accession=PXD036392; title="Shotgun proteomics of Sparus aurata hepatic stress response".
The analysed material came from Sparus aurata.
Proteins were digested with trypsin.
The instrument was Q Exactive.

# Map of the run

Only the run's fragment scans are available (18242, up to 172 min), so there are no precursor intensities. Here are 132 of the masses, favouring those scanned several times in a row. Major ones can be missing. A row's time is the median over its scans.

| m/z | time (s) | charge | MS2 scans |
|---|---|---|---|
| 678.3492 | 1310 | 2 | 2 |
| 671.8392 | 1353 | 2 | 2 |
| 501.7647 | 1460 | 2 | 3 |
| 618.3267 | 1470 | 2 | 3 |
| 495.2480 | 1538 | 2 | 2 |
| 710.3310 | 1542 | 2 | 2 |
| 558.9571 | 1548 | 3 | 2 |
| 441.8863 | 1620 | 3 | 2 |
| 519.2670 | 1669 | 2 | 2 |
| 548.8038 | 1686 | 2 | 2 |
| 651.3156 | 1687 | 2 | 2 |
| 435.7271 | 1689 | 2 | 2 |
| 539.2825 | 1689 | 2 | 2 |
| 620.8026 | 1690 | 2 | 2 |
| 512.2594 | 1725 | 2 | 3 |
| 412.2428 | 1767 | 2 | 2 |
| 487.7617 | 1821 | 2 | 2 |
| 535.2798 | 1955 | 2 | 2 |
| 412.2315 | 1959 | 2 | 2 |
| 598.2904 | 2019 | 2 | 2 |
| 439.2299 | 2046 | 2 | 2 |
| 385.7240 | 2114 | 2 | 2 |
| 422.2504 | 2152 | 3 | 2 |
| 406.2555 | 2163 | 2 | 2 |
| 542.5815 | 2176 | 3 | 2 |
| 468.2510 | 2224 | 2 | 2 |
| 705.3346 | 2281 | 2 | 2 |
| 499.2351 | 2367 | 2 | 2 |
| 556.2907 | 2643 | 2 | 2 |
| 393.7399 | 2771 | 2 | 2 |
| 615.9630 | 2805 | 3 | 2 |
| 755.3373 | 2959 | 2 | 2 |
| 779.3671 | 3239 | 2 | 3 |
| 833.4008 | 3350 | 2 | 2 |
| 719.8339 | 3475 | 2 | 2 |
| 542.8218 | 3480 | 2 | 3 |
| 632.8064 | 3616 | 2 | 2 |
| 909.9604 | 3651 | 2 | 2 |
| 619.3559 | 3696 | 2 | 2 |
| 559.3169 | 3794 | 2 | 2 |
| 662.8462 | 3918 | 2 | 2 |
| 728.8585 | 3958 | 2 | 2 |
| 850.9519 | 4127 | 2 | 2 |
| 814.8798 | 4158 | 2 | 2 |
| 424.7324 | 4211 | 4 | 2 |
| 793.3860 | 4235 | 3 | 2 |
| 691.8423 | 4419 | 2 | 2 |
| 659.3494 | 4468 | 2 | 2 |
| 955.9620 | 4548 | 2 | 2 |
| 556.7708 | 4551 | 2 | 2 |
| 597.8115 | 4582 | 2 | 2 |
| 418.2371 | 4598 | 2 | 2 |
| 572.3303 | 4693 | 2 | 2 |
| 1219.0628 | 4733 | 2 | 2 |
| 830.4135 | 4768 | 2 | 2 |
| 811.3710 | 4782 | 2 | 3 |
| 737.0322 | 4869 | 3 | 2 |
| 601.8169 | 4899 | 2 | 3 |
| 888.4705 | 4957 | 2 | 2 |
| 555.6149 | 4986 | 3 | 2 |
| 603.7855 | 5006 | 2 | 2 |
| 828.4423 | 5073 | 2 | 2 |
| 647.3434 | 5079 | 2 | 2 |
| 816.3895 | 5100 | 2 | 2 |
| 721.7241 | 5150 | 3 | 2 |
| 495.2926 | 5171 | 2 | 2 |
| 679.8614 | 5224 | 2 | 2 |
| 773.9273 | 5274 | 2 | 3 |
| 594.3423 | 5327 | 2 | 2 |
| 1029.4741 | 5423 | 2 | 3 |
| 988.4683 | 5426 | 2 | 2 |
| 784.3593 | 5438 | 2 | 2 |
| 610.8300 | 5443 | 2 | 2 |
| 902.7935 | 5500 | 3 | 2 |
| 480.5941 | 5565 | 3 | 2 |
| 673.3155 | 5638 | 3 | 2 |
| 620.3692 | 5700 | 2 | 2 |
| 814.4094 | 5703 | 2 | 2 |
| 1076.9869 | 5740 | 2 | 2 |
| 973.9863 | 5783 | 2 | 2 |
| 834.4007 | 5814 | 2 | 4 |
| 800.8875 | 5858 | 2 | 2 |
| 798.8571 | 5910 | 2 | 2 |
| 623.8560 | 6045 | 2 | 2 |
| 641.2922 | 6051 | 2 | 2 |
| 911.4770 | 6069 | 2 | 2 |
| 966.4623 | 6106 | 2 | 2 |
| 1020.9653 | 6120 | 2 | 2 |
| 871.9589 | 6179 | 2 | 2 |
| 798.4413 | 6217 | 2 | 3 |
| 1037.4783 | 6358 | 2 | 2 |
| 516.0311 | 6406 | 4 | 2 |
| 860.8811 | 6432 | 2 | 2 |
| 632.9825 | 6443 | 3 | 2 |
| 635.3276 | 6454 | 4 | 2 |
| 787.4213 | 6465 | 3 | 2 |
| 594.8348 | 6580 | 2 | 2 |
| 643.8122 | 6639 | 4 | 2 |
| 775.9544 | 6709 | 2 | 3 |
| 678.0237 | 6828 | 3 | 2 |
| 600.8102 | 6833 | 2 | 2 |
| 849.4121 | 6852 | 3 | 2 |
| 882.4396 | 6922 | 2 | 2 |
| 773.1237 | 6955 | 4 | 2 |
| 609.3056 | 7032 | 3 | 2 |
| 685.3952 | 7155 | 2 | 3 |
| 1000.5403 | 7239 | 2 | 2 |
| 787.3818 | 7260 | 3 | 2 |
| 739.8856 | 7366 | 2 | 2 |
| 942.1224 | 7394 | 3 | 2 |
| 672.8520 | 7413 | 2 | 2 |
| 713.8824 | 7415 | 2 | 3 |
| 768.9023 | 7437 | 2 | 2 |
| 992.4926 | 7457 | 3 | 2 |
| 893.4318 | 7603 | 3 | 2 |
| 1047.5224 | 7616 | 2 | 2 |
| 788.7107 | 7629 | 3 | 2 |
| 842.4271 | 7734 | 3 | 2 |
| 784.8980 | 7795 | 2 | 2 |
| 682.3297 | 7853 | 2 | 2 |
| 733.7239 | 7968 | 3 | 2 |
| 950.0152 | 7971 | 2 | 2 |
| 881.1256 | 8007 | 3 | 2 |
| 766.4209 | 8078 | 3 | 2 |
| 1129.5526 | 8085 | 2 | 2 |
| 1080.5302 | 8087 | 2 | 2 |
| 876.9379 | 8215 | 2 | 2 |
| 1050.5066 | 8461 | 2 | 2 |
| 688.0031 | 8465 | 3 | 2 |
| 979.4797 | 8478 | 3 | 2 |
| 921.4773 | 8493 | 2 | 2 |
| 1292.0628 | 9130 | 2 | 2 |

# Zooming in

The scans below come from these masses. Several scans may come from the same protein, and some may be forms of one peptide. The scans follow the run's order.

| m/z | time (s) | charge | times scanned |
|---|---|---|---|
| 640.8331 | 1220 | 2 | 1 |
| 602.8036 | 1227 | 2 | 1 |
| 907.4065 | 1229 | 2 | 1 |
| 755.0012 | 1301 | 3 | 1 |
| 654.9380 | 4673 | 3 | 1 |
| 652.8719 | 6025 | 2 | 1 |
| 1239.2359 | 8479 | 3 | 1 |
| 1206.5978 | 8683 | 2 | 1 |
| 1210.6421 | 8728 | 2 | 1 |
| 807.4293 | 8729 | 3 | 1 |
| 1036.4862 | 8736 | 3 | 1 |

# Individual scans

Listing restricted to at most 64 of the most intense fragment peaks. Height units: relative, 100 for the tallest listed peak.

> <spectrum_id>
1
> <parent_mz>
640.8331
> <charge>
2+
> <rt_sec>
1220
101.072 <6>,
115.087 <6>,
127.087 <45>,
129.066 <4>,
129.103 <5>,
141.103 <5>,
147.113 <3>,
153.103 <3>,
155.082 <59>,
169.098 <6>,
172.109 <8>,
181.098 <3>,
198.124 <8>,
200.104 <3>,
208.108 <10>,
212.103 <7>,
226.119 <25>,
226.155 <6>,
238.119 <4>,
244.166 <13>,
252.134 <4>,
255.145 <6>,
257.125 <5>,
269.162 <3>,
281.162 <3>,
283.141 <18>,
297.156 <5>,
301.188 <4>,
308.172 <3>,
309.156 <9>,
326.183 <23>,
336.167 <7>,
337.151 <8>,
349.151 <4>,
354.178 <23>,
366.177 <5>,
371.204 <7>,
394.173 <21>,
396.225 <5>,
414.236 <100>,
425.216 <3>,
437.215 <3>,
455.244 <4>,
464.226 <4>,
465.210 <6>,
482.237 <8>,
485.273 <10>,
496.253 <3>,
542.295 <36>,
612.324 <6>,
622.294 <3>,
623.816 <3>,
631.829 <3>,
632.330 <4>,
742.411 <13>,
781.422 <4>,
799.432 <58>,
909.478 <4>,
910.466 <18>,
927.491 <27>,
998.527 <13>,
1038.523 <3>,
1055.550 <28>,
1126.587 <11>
Suggested sequence: GPAGAQGTVGAP[Oxidation]GPK
Probability: 90%
Protein: Collagen, type I, alpha 1b (COL1A1, A0A671YFV1)
Interpreted peaks:
| m/z | ion |
|---|---|
| 147.113 | y1+ |
| 244.166 | y2+ |
| 301.188 | y3+ |
| 414.236 | y4+ |
| 485.273 | y5+ |
| 542.295 | y6+ |
| 742.411 | y8+ |
| 799.432 | y9+ |
| 927.491 | y10+ |
| 998.527 | y11+ |
| 1055.550 | y12+ |
| 1126.587 | y13+ |
| 612.324 | y14++ |
| 155.082 | b2+ |
| 226.119 | b3+ |
| 283.141 | b4+ |
| 354.178 | b5+ |
| 482.237 | b6+ |
| 129.103 | y1-H2O+ |
| 226.155 | y2-H2O+ |
| 396.225 | y4-H2O+ |
| 781.422 | y9-H2O+ |
| 909.478 | y10-H2O+ |
| 910.466 | y10-NH3+ |
| 455.244 | y10-H2O++ |
| 1038.523 | y12-NH3+ |
| 208.108 | b3-H2O+ |
| 336.167 | b5-H2O+ |
| 464.226 | b6-H2O+ |
| 465.210 | b6-NH3+ |
| 622.294 | b8-H2O+ |
| 127.087 | a2+ |
| 198.124 | a3+ |
| 255.145 | a4+ |
| 326.183 | a5+ |
| 631.829 | prec-H2O++ |
| 129.066 | int(AG) |
| 141.103 | int(PA-CO) |
| 169.098 | int(PA) |
| 172.109 | int(AQ-CO) |
| 200.104 | int(AQ) |
| 257.125 | int(GAQ) |
| 297.156 | int(PAGA) |
| 425.216 | int(PAGAQ) |
| 101.072 | Imm-Q |

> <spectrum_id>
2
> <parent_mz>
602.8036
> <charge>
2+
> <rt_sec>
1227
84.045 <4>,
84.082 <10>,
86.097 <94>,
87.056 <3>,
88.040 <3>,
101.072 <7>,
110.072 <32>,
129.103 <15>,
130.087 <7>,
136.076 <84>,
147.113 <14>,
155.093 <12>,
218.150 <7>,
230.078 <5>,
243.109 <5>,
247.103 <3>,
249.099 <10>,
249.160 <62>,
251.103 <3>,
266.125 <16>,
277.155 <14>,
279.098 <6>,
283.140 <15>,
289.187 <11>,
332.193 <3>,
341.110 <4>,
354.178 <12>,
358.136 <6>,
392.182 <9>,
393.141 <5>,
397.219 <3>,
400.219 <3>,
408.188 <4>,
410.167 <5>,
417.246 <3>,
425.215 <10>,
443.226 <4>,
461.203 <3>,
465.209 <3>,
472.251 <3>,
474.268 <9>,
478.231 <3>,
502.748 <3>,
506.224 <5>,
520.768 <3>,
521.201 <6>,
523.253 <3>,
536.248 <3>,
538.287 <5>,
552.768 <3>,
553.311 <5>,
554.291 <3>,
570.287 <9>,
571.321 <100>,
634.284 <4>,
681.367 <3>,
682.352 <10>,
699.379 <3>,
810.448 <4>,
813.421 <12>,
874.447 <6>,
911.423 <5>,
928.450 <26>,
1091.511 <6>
Suggested sequence: IYDNQPGQAAK
Probability: 99%
Protein: Crystallin, lambda 1 (CRYL1, A0A671UE50)
Interpreted peaks:
| m/z | ion |
|---|---|
| 147.113 | y1+ |
| 218.150 | y2+ |
| 289.187 | y3+ |
| 417.246 | y4+ |
| 474.268 | y5+ |
| 571.321 | y6+ |
| 699.379 | y7+ |
| 813.421 | y8+ |
| 928.450 | y9+ |
| 1091.511 | y10+ |
| 277.155 | b2+ |
| 392.182 | b3+ |
| 506.224 | b4+ |
| 634.284 | b5+ |
| 129.103 | y1-H2O+ |
| 130.087 | y1-NH3+ |
| 400.219 | y4-NH3+ |
| 554.291 | y6-NH3+ |
| 682.352 | y7-NH3+ |
| 911.423 | y9-NH3+ |
| 249.160 | a2+ |
| 478.231 | a4+ |
| 230.078 | int(DN) |
| 243.109 | int(NQ) |
| 251.103 | int(YD-CO) |
| 279.098 | int(YD) |
| 283.140 | int(QPG) |
| 354.178 | int(PGQA) |
| 358.136 | int(DNQ) |
| 393.141 | int(YDN) |
| 425.215 | int(PGQAA) |
| 521.201 | int(YDNQ) |
| 84.045 | Imm-Q-NH3 |
| 84.082 | Imm-K-NH3 |
| 86.097 | Imm-L/I |
| 87.056 | Imm-N |
| 88.040 | Imm-D |
| 101.072 | Imm-Q |
| 136.076 | Imm-Y |

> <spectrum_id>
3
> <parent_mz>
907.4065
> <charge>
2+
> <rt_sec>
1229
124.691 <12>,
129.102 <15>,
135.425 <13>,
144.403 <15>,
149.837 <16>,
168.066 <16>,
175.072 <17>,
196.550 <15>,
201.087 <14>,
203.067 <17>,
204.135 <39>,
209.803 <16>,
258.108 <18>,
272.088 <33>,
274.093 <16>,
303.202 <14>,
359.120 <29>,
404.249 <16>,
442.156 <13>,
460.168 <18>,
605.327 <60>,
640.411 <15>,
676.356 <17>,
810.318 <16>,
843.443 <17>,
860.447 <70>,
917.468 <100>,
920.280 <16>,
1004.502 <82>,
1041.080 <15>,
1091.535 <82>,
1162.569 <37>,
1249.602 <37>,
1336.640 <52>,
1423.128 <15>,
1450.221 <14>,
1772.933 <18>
Suggested sequence: DSSSTSSASSGPSAGGSTVGK
Probability: 99%
Protein: HECT domain containing 3 (HECTD3, A0A671WIB7)
Interpreted peaks:
| m/z | ion |
|---|---|
| 204.135 | y2+ |
| 303.202 | y3+ |
| 404.249 | y4+ |
| 605.327 | y7+ |
| 676.356 | y8+ |
| 860.447 | y10+ |
| 917.468 | y11+ |
| 1004.502 | y12+ |
| 1091.535 | y13+ |
| 1162.569 | y14+ |
| 1249.602 | y15+ |
| 1336.640 | y16+ |
| 203.067 | b2+ |
| 810.318 | b9+ |
| 129.102 | y1-H2O+ |
| 272.088 | b3-H2O+ |
| 359.120 | b4-H2O+ |
| 460.168 | b5-H2O+ |
| 175.072 | a2+ |

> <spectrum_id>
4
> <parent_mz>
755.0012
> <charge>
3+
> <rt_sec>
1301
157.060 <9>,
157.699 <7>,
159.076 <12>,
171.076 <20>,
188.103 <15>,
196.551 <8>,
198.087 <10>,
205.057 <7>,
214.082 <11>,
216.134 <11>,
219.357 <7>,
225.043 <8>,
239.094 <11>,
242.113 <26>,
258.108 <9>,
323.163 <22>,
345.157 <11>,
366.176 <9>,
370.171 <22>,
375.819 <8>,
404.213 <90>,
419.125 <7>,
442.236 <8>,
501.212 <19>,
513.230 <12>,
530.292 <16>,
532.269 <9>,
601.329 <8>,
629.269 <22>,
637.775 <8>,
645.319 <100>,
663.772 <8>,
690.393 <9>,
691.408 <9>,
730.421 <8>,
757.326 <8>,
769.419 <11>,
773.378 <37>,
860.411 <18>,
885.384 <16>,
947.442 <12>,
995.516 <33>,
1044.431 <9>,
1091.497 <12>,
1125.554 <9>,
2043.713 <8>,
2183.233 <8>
Suggested sequence: GAP[Oxidation]GAMGAQGATGESGSSGAP[Oxidation]GAP[Oxidation]GSK
Probability: 70%
Protein: Collagen, type I, alpha 1b (COL1A1, A0A671YFV1), if the peptide is right
Interpreted peaks:
| m/z | ion |
|---|---|
| 404.213 | y4+ |
| 532.269 | y6+ |
| 645.319 | y7+ |
| 323.163 | y7++ |
| 773.378 | y9+ |
| 860.411 | y10+ |
| 947.442 | y11+ |
| 1091.497 | y13+ |
| 242.113 | b3+ |
| 370.171 | b5+ |
| 501.212 | b6+ |
| 629.269 | b8+ |
| 757.326 | b9+ |
| 885.384 | b11+ |
| 216.134 | y2-H2O+ |
| 159.076 | int(TG) |
| 171.076 | int(P[Oxidation]G) |
| 258.108 | int(P[Oxidation]GS) |

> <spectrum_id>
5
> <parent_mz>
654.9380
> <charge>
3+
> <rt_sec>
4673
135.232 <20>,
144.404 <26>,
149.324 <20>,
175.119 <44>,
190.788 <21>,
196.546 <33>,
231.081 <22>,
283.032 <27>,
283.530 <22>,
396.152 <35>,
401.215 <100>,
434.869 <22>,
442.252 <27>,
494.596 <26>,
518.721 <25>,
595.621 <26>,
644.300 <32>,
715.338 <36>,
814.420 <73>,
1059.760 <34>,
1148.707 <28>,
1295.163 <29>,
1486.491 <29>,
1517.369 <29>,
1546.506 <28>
Suggested sequence: unknown

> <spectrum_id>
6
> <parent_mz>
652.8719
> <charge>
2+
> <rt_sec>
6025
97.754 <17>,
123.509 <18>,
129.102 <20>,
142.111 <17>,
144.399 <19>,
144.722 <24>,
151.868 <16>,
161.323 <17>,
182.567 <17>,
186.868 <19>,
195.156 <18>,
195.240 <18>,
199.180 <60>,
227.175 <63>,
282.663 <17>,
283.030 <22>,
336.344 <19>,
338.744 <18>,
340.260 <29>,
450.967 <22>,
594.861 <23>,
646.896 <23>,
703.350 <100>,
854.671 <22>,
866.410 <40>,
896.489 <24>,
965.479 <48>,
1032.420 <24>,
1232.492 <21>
Suggested sequence: ILIEISSRM[Oxidation]AR
Probability: 60%
Protein: Type II GnRH receptor (gnrhr4, A0A671XCU4), if the peptide is right
Interpreted peaks:
| m/z | ion |
|---|---|
| 965.479 | y8+ |
| 227.175 | b2+ |
| 340.260 | b3+ |
| 199.180 | a2+ |

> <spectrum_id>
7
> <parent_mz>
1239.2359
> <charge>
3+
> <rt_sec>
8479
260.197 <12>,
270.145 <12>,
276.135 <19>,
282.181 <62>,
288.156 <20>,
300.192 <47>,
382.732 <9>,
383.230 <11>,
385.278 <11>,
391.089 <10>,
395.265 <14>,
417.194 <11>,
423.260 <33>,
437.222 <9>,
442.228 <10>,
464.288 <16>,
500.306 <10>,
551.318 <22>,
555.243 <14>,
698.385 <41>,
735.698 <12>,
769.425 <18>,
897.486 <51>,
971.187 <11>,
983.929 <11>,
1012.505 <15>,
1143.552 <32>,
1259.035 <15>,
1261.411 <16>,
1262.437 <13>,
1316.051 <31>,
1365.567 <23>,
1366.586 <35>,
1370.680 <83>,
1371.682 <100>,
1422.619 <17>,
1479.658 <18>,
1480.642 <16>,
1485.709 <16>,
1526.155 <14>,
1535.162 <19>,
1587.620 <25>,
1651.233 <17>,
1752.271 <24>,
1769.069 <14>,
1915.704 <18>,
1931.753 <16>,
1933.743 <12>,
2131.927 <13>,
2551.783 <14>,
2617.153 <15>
Suggested sequence: VSLSEQNLVDC[Carbamidomethyl]SRPEGNEGC[Carbamidomethyl]NGGLMDQAFQYIK
Probability: 90%
Protein: Cathepsin L (CTSL, A0A2R2YUM7)
Interpreted peaks:
| m/z | ion |
|---|---|
| 260.197 | y2+ |
| 423.260 | y3+ |
| 551.318 | y4+ |
| 698.385 | y5+ |
| 769.425 | y6+ |
| 897.486 | y7+ |
| 1012.505 | y8+ |
| 1143.552 | y9+ |
| 1370.680 | y12+ |
| 1479.658 | y26++ |
| 300.192 | b3+ |
| 282.181 | b3-H2O+ |
| 270.145 | int(SLS-H2O) |
| 276.135 | int(FQ) |
| 288.156 | int(SLS) |
| 442.228 | int(NLVD) |
| 1371.682 | y12+ iso1 |

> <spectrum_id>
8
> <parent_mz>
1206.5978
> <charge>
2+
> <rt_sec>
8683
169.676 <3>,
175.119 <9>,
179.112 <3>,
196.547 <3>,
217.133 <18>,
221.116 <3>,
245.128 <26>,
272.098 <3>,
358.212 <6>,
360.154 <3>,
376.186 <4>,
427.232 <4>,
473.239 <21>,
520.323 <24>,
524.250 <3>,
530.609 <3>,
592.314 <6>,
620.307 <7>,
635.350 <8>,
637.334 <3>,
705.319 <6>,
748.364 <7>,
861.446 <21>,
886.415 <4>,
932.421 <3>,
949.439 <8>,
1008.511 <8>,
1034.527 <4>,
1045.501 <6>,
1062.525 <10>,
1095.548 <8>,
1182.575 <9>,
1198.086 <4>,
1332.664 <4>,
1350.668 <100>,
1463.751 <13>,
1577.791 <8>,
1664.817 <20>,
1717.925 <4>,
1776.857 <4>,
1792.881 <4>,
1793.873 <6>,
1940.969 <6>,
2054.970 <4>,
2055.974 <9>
Suggested sequence: PFIDFQSNLPASSFPEDFVVR
Probability: 99%
Protein: D-dopachrome decarboxylase (ddt, A0A671V1Z6)
Interpreted peaks:
| m/z | ion |
|---|---|
| 175.119 | y1+ |
| 520.323 | y4+ |
| 635.350 | y5+ |
| 861.446 | y7+ |
| 1008.511 | y8+ |
| 1095.548 | y9+ |
| 1182.575 | y10+ |
| 1350.668 | y12+ |
| 1463.751 | y13+ |
| 1577.791 | y14+ |
| 1664.817 | y15+ |
| 1792.881 | y16+ |
| 2054.970 | y18+ |
| 245.128 | b2+ |
| 358.212 | b3+ |
| 473.239 | b4+ |
| 620.307 | b5+ |
| 748.364 | b6+ |
| 949.439 | b8+ |
| 1062.525 | b9+ |
| 1332.664 | y12-H2O+ |
| 932.421 | b8-NH3+ |
| 1045.501 | b9-NH3+ |
| 217.133 | a2+ |
| 592.314 | a5+ |
| 1034.527 | a9+ |
| 1198.086 | prec-NH3++ |
| 376.186 | int(FID) |
| 1793.873 | y16+ iso1 |

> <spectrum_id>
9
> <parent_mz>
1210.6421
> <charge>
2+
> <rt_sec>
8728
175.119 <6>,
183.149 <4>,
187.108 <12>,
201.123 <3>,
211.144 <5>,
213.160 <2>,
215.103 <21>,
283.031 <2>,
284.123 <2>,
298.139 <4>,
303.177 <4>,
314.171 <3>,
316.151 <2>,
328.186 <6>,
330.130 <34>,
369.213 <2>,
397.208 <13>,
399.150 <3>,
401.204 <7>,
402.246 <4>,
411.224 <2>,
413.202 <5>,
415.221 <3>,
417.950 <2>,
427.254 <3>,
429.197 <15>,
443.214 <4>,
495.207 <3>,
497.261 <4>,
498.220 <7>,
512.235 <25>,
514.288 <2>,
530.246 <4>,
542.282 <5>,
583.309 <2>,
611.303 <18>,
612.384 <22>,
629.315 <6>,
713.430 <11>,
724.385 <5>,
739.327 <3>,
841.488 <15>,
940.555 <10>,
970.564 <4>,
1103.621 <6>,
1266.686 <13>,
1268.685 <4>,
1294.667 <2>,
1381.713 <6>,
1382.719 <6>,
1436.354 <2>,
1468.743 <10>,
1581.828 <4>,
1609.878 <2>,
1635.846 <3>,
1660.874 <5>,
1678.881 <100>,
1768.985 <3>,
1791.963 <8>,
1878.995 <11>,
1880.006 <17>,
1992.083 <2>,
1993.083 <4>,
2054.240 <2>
Suggested sequence: DVDVLSLPLSDYYVQTPIVQR
Probability: 99%
Protein: Hexose-6-phosphate dehydrogenase/glucose 1-dehydrogenase (H6PD, A0A671WC99)
Interpreted peaks:
| m/z | ion |
|---|---|
| 175.119 | y1+ |
| 303.177 | y2+ |
| 402.246 | y3+ |
| 612.384 | y5+ |
| 713.430 | y6+ |
| 841.488 | y7+ |
| 940.555 | y8+ |
| 1103.621 | y9+ |
| 1266.686 | y10+ |
| 1381.713 | y11+ |
| 1468.743 | y12+ |
| 1581.828 | y13+ |
| 1678.881 | y14+ |
| 1791.963 | y15+ |
| 1878.995 | y16+ |
| 1992.083 | y17+ |
| 215.103 | b2+ |
| 330.130 | b3+ |
| 429.197 | b4+ |
| 542.282 | b5+ |
| 629.315 | b6+ |
| 1660.874 | y14-H2O+ |
| 611.303 | b6-H2O+ |
| 724.385 | b7-H2O+ |
| 187.108 | a2+ |
| 401.204 | a4+ |
| 514.288 | a5+ |
| 183.149 | int(LP-CO) |
| 201.123 | int(LS) |
| 211.144 | int(LP) |
| 213.160 | int(VL) |
| 298.139 | int(LSD-H2O) |
| 314.171 | int(VDV) |
| 316.151 | int(LSD) |
| 328.186 | int(DVL) |
| 413.202 | int(PLSD) |
| 415.221 | int(DVLS) |
| 427.254 | int(VDVL) |
| 739.327 | int(PLSDYY) |
| 1382.719 | y11+ iso1 |
| 1880.006 | y16+ iso1 |
| 1993.083 | y17+ iso1 |

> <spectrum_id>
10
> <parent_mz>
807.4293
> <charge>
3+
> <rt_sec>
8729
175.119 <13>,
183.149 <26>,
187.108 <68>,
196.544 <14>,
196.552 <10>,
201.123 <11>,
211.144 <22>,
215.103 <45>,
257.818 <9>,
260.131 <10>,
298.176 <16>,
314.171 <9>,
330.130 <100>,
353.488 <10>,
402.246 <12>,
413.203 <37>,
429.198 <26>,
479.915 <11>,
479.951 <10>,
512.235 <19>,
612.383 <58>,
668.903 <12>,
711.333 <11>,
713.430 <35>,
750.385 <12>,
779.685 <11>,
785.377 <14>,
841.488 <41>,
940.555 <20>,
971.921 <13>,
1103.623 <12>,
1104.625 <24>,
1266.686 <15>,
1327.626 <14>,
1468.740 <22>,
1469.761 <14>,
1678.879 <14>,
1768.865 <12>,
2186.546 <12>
Same neutral mass as scan 9, at another charge and at about the same time. Shared peaks include scan 9's y5+, y6+, y7+, y8+, y9+, y10+, y12+ and y14+.
Suggested sequence: DVDVLSLPLSDYYVQTPIVQR
Probability: 99%
Protein: Hexose-6-phosphate dehydrogenase/glucose 1-dehydrogenase (H6PD, A0A671WC99)
Interpreted peaks:
| m/z | ion |
|---|---|
| 175.119 | y1+ |
| 402.246 | y3+ |
| 612.383 | y5+ |
| 713.430 | y6+ |
| 841.488 | y7+ |
| 940.555 | y8+ |
| 1103.623 | y9+ |
| 1266.686 | y10+ |
| 1468.740 | y12+ |
| 1678.879 | y14+ |
| 215.103 | b2+ |
| 330.130 | b3+ |
| 429.198 | b4+ |
| 187.108 | a2+ |
| 183.149 | int(LP-CO) |
| 201.123 | int(LS) |
| 211.144 | int(LP) |
| 298.176 | int(SLP) |
| 314.171 | int(VDV) |
| 413.203 | int(PLSD) |

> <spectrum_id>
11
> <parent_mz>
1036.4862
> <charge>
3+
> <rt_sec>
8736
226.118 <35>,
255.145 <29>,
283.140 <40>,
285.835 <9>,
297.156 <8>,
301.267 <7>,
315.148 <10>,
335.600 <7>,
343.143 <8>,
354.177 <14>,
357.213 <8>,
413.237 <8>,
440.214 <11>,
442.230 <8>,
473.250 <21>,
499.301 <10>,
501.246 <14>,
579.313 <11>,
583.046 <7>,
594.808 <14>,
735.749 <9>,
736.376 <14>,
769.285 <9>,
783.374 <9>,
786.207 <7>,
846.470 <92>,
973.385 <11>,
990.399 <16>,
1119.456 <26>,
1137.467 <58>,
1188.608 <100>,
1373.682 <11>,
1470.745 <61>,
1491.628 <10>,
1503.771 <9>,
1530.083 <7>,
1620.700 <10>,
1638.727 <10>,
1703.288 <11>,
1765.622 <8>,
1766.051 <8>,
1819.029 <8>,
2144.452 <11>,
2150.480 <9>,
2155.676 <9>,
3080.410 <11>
Suggested sequence: QSGGGGGGGGGGGFFPGAAGFPGGAPGGMPGLGDFLK
Probability: 60%
Protein: ST13 Hsp70 interacting protein (st13, A0A671VZD4), if the peptide is right
Interpreted peaks:
| m/z | ion |
|---|---|
| 579.313 | y5+ |
| 846.470 | y8+ |
| 1188.608 | y12+ |
| 594.808 | y12++ |
| 1373.682 | y15+ |
| 1470.745 | y16+ |
| 990.399 | b14+ |
| 1137.467 | b15+ |
| 769.285 | b12-NH3+ |
| 973.385 | b14-NH3+ |
| 1119.456 | b15-H2O+ |
| 226.118 | int(PGA) |
| 283.140 | int(PGGA) |
| 297.156 | int(PGAA) |
| 343.143 | int(PGGM) |
| 354.177 | int(PGAAG) |
| 440.214 | int(PGLGD) |
| 501.246 | int(PGAAGF) |

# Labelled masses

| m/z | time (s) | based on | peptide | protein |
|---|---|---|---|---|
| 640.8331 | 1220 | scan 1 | GPAGAQGTVGAP[Oxidation]GPK | COL1A1 |
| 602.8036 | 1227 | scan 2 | IYDNQPGQAAK | CRYL1 |
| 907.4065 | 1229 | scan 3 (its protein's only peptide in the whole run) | DSSSTSSASSGPSAGGSTVGK | HECTD3 (rests on one peptide) |
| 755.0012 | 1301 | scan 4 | GAP[Oxidation]GAMGAQGATGESGSSGAP[Oxidation]GAP[Oxidation]GSK (uncertain) | COL1A1, if the peptide is right |
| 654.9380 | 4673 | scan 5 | not assigned | - |
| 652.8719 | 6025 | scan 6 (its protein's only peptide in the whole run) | ILIEISSRM[Oxidation]AR (uncertain) | gnrhr4, if the peptide is right (rests on one peptide) |
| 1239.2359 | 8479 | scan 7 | VSLSEQNLVDC[Carbamidomethyl]SRPEGNEGC[Carbamidomethyl]NGGLMDQAFQYIK | CTSL |
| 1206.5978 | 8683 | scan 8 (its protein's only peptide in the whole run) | PFIDFQSNLPASSFPEDFVVR | ddt (rests on one peptide) |
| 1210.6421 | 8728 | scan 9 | DVDVLSLPLSDYYVQTPIVQR | H6PD |
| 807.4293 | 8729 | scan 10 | DVDVLSLPLSDYYVQTPIVQR | H6PD |
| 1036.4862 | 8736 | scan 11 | QSGGGGGGGGGGGFFPGAAGFPGGAPGGMPGLGDFLK (uncertain) | st13, if the peptide is right |